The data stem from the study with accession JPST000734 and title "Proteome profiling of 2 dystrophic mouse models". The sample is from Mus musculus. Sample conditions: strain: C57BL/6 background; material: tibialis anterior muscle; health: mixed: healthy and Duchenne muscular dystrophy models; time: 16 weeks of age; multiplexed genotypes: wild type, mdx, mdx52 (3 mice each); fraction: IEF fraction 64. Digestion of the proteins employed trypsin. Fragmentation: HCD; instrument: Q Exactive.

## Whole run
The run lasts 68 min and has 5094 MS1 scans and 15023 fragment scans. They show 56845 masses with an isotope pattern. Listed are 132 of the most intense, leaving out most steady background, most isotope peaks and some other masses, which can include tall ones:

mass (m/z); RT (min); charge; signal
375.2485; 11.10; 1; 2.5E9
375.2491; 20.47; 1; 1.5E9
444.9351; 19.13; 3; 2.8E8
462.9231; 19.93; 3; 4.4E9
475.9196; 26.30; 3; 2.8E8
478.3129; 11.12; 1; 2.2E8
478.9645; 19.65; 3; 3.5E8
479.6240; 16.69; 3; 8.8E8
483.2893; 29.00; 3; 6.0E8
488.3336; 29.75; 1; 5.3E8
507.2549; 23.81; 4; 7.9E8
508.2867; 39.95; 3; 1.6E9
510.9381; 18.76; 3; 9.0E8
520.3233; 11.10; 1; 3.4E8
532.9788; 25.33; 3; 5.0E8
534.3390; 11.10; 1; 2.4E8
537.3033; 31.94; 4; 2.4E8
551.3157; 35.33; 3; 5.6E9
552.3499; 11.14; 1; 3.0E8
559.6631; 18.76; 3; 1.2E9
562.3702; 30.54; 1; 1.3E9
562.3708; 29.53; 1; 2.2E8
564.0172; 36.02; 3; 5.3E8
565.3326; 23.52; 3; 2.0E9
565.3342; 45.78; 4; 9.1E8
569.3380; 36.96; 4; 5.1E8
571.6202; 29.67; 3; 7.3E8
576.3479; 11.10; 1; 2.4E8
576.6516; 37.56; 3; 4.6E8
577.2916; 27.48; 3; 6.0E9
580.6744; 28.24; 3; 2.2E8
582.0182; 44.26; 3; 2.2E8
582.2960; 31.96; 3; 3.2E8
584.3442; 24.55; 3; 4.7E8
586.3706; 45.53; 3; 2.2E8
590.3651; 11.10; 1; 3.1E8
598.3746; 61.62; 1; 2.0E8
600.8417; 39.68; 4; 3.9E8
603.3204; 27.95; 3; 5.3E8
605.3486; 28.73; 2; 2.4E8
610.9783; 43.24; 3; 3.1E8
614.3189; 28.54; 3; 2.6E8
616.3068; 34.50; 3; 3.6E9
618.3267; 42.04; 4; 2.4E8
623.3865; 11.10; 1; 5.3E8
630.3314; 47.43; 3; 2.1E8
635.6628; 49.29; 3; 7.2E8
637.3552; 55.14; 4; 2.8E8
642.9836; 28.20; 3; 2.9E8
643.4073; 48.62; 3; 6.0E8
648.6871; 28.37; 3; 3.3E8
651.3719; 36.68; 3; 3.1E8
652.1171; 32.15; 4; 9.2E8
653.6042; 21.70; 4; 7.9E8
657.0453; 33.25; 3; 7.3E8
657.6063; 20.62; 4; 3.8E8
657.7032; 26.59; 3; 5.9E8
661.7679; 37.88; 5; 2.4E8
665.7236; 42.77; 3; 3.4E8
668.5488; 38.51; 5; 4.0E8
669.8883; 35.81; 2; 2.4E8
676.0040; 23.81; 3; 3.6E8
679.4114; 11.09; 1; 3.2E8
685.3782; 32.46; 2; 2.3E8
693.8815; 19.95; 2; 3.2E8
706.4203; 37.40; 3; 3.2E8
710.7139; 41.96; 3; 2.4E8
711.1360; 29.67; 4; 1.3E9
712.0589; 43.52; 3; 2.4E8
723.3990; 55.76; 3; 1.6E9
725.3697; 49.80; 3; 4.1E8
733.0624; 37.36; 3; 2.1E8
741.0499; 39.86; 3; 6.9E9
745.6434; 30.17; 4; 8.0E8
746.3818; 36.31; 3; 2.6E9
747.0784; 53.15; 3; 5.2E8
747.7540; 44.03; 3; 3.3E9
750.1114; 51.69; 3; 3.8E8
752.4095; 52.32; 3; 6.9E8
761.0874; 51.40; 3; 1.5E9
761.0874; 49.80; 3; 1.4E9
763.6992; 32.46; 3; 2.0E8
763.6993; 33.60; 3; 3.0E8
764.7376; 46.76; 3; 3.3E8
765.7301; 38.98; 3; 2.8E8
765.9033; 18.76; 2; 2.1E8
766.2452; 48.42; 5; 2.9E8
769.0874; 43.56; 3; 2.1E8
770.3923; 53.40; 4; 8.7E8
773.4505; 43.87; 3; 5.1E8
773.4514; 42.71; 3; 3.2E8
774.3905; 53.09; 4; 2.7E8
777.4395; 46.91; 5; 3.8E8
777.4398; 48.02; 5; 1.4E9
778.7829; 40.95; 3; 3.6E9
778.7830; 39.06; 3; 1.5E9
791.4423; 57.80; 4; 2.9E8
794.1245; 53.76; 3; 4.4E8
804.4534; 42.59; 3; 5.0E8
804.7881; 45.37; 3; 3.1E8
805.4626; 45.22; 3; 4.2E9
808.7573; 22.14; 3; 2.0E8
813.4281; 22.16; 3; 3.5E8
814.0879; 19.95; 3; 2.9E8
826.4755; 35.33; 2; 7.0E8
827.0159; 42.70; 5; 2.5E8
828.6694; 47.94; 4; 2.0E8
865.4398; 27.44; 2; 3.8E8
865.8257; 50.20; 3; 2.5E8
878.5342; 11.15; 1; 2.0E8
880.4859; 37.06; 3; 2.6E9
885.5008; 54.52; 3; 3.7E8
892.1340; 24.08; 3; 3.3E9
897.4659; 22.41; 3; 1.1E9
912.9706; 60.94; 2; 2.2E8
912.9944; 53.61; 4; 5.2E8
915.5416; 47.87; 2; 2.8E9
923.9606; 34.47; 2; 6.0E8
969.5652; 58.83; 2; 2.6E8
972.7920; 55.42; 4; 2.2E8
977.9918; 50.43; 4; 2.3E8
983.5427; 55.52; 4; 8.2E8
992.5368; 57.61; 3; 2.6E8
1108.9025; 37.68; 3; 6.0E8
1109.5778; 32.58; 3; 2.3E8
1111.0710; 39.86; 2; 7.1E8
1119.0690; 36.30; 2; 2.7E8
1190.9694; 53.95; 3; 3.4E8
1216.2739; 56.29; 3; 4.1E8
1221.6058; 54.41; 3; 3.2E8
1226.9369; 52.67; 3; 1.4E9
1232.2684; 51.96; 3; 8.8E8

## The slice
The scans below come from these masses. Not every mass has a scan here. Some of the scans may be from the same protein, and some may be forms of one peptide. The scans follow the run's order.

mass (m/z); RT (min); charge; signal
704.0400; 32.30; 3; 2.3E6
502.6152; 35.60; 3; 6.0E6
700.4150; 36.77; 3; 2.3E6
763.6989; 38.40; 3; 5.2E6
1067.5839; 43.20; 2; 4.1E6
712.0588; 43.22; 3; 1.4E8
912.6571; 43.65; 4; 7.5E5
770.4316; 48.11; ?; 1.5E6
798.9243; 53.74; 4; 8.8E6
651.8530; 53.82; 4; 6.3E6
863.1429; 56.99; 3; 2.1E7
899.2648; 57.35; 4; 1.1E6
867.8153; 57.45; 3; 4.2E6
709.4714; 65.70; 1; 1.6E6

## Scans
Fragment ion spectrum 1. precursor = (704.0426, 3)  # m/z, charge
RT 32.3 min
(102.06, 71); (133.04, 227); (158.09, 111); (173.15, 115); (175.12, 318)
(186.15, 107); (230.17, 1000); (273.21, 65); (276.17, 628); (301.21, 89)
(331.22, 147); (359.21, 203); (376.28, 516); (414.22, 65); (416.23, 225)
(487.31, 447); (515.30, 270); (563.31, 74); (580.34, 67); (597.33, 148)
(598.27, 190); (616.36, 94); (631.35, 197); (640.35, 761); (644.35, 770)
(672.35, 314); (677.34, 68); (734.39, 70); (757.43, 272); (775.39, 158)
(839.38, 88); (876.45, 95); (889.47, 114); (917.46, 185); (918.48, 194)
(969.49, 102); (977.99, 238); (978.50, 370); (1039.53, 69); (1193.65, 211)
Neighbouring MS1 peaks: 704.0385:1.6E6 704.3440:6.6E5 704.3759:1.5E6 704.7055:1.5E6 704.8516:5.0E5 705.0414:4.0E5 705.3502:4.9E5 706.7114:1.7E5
Best match: (+229.16)-EGVELC(+57.02)PGNK(+229.16)YETR (99%)
Protein: Obscurin-like protein 1 (Obsl1, D3YYU8)
Ion assignments: 102.06 (Imm-E); 133.04 (Imm-C(cam)); 158.09 (y1-17); 175.12 (y1); 230.17 (tag ion); 276.17 (y2); 331.22 (a1); 359.21 (b1); 416.23 (b2); 487.31 (a3); 515.30 (b3); 597.33 (y8^2); 616.36 (a4); 644.35 (b4); 677.34 (y9^2); 757.43 (b5); 876.45 (y13^2); 889.47 (a6); 917.46 (b6); 1193.65 (y8)

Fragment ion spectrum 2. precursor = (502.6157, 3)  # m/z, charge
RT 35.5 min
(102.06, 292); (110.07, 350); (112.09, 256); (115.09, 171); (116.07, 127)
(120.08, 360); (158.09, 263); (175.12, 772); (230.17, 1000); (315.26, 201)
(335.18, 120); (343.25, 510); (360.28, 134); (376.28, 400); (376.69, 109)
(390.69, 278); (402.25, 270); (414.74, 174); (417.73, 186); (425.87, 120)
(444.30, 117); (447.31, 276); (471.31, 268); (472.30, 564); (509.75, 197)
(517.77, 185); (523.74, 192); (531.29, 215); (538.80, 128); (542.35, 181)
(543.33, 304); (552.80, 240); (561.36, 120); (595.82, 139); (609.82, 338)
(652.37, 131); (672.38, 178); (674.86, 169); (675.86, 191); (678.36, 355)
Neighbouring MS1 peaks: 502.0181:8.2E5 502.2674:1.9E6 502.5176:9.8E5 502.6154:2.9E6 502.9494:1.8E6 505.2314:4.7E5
Best match: (+229.16)-LEAERFENLR (99%)
Protein: Serine--tRNA ligase, cytoplasmic (Sars1, P26638)
Ion assignments: 102.06 (Imm-E); 112.09 (Imm-R-17); 120.08 (Imm-F); 158.09 (y1-17); 175.12 (y1); 230.17 (tag ion); 315.26 (a1); 343.25 (b1); 402.25 (y3); 414.74 (b5^2); 417.73 (y6^2); 444.30 (a2); 472.30 (b2); 517.77 (y8^2); 531.29 (y4); 543.33 (b3); 552.80 (b7^2); 609.82 (b8^2); 672.38 (b4); 678.36 (y5)

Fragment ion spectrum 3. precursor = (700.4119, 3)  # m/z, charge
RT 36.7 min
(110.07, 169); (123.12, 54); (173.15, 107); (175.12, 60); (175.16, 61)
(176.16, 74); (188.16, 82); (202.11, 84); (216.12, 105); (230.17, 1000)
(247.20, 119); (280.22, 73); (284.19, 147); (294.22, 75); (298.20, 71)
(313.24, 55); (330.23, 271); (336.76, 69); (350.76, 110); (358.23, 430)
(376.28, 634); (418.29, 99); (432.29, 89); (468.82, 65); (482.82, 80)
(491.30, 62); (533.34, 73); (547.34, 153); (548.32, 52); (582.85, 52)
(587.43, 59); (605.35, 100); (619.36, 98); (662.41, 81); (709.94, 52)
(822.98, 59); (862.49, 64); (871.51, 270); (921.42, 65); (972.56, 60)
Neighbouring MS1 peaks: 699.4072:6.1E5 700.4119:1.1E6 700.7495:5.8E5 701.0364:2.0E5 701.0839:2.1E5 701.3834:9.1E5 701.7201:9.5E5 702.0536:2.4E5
Best match: (+229.16)-QPPESLK(+229.16)LEAGDK(+229.16) (90%)
Protein: NADH dehydrogenase [ubiquinone] iron-sulfur protein 3, mitochondrial (Ndufs3, Q9DCT2)
Ion assignments: 230.17 (tag ion); 330.23 (a1); 358.23 (b1); 376.28 (y1); 491.30 (y2); 548.32 (y3); 619.36 (y4); 709.94 (y9^2); 822.98 (y11^2); 862.49 (b12^2); 871.51 (y12^2)

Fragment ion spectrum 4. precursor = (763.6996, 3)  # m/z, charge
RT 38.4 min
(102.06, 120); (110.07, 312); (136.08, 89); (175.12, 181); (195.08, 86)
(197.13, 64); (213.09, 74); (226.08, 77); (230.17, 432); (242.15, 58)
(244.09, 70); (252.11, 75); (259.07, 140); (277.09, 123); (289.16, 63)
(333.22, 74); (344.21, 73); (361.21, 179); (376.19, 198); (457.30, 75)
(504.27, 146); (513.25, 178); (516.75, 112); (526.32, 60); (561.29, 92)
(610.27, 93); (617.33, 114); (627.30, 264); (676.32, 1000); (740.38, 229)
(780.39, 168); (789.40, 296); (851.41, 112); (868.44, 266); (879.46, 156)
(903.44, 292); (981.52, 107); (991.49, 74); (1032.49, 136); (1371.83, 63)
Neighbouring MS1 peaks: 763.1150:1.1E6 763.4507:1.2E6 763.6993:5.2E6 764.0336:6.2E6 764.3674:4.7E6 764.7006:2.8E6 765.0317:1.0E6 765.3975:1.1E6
Best match: (+229.16)-ME(+14.02)GDLNEM(+15.99)EIQLNHSNR (90%)
Protein: Myosin-1 (Myh1, Q5SX40) (or a close relative)
Ion assignments: 102.06 (Imm-E); 110.07 (Imm-H); 175.12 (y1); 226.08 (NE-18 internal); 230.17 (tag ion); 242.15 (IQ internal); 244.09 (NE internal); 252.11 (NH internal); 259.07 (EM(+15.99)-18 internal); 277.09 (EM(+15.99) internal); 289.16 (y2); 333.22 (a1); 361.21 (b1); 376.19 (y3); 504.27 (b2); 513.25 (y4); 561.29 (b3); 610.27 (y5-17); 627.30 (y5); 676.32 (b4); 740.38 (y6); 789.40 (b5); 851.41 (y7-17); 868.44 (y7); 903.44 (b6); 981.52 (y8); 1032.49 (b7)

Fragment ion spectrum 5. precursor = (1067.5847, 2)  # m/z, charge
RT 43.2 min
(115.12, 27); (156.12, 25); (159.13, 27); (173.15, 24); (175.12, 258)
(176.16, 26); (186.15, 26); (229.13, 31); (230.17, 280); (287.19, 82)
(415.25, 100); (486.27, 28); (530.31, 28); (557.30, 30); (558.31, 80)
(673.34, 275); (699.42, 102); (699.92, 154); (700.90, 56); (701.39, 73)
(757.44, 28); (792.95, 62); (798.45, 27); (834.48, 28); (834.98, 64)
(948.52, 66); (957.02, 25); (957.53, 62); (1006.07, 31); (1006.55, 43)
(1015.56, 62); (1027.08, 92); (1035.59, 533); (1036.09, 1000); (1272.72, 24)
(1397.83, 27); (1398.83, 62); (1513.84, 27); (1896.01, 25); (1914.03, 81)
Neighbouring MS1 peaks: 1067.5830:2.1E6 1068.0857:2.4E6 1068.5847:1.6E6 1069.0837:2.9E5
Best match: (+229.16)-GQE(+14.02)DLK(+229.16)EQLAM(+15.99)VER (90%)
Protein: Myosin-1 (Myh1, Q5SX40) (or a close relative)
Ion assignments: 175.12 (y1); 230.17 (tag ion); 287.19 (b1); 415.25 (b2); 486.27 (y4-64); 530.31 (a3); 557.30 (y5-64); 558.31 (b3); 673.34 (b4); 700.90 (b8^2); 701.39 (b8^2 M+1); 757.44 (b9^2); 792.95 (b10^2); 798.45 (y7-64); 1035.59 (prec-64^2); 1036.09 (prec-64^2 M+1); 1272.72 (b7); 1397.83 (y10-64)

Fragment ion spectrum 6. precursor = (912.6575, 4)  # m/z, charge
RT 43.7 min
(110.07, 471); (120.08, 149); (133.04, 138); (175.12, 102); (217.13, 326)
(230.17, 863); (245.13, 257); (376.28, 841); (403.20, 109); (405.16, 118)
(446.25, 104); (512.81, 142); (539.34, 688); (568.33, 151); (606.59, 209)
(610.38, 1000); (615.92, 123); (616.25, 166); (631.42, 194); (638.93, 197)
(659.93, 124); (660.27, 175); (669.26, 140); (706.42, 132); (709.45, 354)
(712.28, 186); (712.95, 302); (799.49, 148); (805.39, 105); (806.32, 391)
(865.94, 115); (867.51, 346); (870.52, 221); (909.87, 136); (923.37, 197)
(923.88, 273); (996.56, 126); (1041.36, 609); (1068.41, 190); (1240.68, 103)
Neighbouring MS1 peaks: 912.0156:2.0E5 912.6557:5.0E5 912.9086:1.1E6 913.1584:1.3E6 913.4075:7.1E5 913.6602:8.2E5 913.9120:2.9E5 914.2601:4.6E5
Best match: (+229.16)-SEC(+57.02)C(+57.02)C(+57.02)DGGRGWGPHC(+57.02)EIC(+57.02)PFEGTVAYK(+229.16) (99%)
Protein: Fibrillin-1 (Fbn1, Q61554)
Ion assignments: 110.07 (Imm-H); 120.08 (Imm-F); 133.04 (Imm-C(cam)); 217.13 (PF-28 internal); 230.17 (tag ion); 245.13 (PF internal); 376.28 (y1); 405.16 (C(+57.02)PF internal); 446.25 (b2); 539.34 (y2); 610.38 (y3); 615.92 (b14^3); 616.25 (b14^3 M+1); 669.26 (b15^3); 709.45 (y4); 712.28 (b16^3); 806.32 (b12^2); 867.51 (y6); 923.37 (b14^2); 923.88 (b14^2 M+1); 996.56 (y7); 1041.36 (b6); 1240.68 (y9)

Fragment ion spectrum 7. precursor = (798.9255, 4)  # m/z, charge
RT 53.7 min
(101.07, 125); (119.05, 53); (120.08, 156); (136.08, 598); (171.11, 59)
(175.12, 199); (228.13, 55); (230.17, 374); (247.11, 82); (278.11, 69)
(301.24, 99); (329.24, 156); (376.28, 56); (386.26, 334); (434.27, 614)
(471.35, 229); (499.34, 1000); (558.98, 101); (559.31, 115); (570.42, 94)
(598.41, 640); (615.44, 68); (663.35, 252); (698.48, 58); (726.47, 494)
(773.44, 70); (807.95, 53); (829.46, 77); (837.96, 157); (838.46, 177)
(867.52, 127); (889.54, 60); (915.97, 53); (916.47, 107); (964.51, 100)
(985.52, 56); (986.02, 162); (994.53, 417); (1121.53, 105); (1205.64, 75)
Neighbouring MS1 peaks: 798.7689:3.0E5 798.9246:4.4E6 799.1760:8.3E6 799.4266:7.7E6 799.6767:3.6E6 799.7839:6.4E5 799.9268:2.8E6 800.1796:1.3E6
Best match: (+229.16)-VGLVQYNSDPTDEFFLRDFSTK(+229.16)R (99%)
Protein: Collagen alpha-3(VI) chain (Col6a3, E9PWQ3)
Ion assignments: 101.07 (Imm-Q); 120.08 (Imm-F); 136.08 (Imm-Y); 171.11 (GL internal); 175.12 (y1); 228.13 (VQ internal); 230.17 (tag ion); 278.11 (YN internal); 301.24 (a1); 329.24 (b1); 386.26 (b2); 434.27 (y5^2); 471.35 (a3); 499.34 (b3); 558.98 (y11^3); 559.31 (y11^3 M+1); 570.42 (a4); 598.41 (b4); 663.35 (y14^3); 698.48 (a5); 726.47 (b5); 773.44 (y10^2); 829.46 (y11-17^2); 837.96 (y11^2); 838.46 (y11^2 M+1); 867.52 (y5); 889.54 (b6); 985.52 (y14-18^2); 986.02 (y14-17^2); 994.53 (y14^2); 1205.64 (b9)

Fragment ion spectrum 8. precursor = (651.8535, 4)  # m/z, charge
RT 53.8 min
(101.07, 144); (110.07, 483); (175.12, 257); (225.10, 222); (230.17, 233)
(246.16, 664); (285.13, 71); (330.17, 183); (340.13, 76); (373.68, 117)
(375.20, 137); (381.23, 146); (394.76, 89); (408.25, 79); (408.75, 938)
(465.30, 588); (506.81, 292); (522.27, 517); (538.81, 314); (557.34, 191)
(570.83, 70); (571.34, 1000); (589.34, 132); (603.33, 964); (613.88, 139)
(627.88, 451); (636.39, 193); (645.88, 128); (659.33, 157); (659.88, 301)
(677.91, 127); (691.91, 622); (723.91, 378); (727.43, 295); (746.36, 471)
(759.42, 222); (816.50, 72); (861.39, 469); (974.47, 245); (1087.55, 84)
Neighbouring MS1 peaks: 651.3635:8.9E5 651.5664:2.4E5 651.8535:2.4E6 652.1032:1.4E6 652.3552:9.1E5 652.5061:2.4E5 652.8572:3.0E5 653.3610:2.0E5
Best match: (+229.16)-NK(+229.16)DLM(+15.99)ELQALIDSHFEAR (99%)
Protein: Troponin T, fast skeletal muscle (Tnnt3, Q9QZ47)
Ion assignments: 101.07 (Imm-Q); 110.07 (Imm-H); 175.12 (y1); 225.10 (SH internal); 230.17 (tag ion); 246.16 (y2); 285.13 (HF internal); 330.17 (y5^2); 340.13 (DSH internal); 373.68 (y6^2); 375.20 (y3); 408.75 (b3^2); 465.30 (b4^2); 522.27 (y4); 538.81 (b5^2); 603.33 (b6^2); 659.33 (y5); 659.88 (b7^2); 723.91 (b8^2); 746.36 (y6); 759.42 (b9^2); 816.50 (b3); 861.39 (y7); 974.47 (y8); 1087.55 (y9)

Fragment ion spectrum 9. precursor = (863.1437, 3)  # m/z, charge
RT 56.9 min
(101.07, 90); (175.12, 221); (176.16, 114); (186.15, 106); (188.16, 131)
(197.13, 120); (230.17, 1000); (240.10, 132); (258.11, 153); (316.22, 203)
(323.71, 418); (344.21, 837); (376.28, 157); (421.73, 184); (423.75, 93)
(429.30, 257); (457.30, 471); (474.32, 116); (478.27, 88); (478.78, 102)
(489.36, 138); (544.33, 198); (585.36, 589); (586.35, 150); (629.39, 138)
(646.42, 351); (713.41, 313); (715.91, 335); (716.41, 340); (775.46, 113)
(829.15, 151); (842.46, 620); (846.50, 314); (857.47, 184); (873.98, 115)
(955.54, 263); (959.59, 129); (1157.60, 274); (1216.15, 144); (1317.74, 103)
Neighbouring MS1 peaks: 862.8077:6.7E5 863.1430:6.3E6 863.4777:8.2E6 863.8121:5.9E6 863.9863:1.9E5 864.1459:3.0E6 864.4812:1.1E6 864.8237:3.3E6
Best match: (+229.16)-NLQQEISDLTEQIAEGGK(+229.16)R (99%)
Protein: Myosin-1 (Myh1, Q5SX40) (or a close relative)
Ion assignments: 101.07 (Imm-Q); 175.12 (y1); 230.17 (tag ion); 240.10 (QE-18 internal); 258.11 (QE internal); 316.22 (a1); 323.71 (y4^2); 344.21 (b1); 423.75 (y6^2); 429.30 (a2); 457.30 (b2); 544.33 (y8^2); 585.36 (b3); 629.39 (y4-17); 646.42 (y4); 713.41 (b4); 715.91 (y11^2); 716.41 (y11^2 M+1); 775.46 (y5); 842.46 (b5); 846.50 (y6); 857.47 (prec-17^3); 955.54 (b6); 959.59 (y7); 1157.60 (b8); 1317.74 (y10)

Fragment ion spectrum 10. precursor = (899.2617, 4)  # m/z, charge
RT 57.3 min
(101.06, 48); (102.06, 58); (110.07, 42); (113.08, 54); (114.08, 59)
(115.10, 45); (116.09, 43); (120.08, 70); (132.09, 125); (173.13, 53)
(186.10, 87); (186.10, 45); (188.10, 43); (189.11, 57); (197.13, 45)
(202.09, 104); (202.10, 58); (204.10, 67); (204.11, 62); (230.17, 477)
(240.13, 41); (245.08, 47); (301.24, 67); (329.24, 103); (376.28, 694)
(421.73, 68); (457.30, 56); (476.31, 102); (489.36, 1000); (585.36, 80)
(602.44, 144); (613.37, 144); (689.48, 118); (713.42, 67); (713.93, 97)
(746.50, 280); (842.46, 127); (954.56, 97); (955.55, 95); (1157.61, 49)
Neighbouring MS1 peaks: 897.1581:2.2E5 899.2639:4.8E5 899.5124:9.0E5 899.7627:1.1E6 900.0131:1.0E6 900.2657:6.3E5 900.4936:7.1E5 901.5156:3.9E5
Best match: not identified

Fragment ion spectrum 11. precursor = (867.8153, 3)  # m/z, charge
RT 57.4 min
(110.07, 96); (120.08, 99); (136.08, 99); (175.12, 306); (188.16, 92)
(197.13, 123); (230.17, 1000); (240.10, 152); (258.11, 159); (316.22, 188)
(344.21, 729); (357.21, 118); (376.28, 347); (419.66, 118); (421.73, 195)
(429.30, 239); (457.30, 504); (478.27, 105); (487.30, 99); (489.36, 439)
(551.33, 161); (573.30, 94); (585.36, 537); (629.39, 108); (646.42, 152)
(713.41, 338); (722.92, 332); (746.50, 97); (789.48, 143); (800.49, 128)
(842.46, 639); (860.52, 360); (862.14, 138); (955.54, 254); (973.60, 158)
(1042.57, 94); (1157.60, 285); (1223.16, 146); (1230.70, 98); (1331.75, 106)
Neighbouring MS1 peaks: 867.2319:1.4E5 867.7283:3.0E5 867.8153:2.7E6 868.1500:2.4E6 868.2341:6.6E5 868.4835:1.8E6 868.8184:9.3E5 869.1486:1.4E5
Against scan 9, the neutral mass is about 14.01 Da heavier. Shared peaks include that scan's b2, b3, b4, b5, b6, b8, y1 and y4. Moved by the same mass, divided by the ion's charge: that scan's y5 to 789.48, y6 to 860.52, y7 to 973.60, y8^2 to 551.33, y10 to 1331.75.
Best match: (+229.16)-NLQQEISDLTEQIAE(+14.02)GGK(+229.16)R (90%)
Protein: Myosin-1 (Myh1, Q5SX40) (or a close relative)
Ion assignments: 175.12 (y1); 230.17 (tag ion); 240.10 (QE-18 internal); 258.11 (QE internal); 316.22 (a1); 344.21 (b1); 429.30 (a2); 457.30 (b2); 487.30 (y7^2); 551.33 (y8^2); 585.36 (b3); 629.39 (y4-17); 646.42 (y4); 713.41 (b4); 722.92 (y11^2); 789.48 (y5); 842.46 (b5); 860.52 (y6); 862.14 (prec-17^3); 955.54 (b6); 973.60 (y7); 1042.57 (b7); 1157.60 (b8); 1230.70 (y9); 1331.75 (y10)

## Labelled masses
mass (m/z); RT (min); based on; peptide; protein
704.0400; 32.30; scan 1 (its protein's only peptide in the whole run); (+229.16)-EGVELC(+57.02)PGNK(+229.16)YETR; Obsl1 (rests on one peptide)
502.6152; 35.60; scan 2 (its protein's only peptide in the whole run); (+229.16)-LEAERFENLR; Sars1 (rests on one peptide)
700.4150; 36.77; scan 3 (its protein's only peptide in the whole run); (+229.16)-QPPESLK(+229.16)LEAGDK(+229.16); Ndufs3 (rests on one peptide)
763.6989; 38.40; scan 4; (+229.16)-ME(+14.02)GDLNEM(+15.99)EIQLNHSNR; Myh1 (or a close relative)
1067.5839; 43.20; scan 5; (+229.16)-GQE(+14.02)DLK(+229.16)EQLAM(+15.99)VER; Myh1 (or a close relative)
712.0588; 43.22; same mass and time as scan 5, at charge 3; (+229.16)-GQE(+14.02)DLK(+229.16)EQLAM(+15.99)VER; Myh1 (or a close relative)
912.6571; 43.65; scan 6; (+229.16)-SEC(+57.02)C(+57.02)C(+57.02)DGGRGWGPHC(+57.02)EIC(+57.02)PFEGTVAYK(+229.16); Fbn1
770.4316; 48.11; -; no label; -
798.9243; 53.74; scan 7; (+229.16)-VGLVQYNSDPTDEFFLRDFSTK(+229.16)R; Col6a3
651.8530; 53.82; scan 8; (+229.16)-NK(+229.16)DLM(+15.99)ELQALIDSHFEAR; Tnnt3
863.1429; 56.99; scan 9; (+229.16)-NLQQEISDLTEQIAEGGK(+229.16)R; Myh1 (or a close relative)
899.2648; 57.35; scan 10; no label; -
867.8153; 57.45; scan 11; (+229.16)-NLQQEISDLTEQIAE(+14.02)GGK(+229.16)R; Myh1 (or a close relative)
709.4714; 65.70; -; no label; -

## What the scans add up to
- Scans 4, 5, 9 and 11: 3 peptides of Myosin-1 (Myh1, Q5SX40). These scans cover residues 1511-1529, 1625-1641 and 1670-1683 of its 1942 residues. Each could also come from a close relative.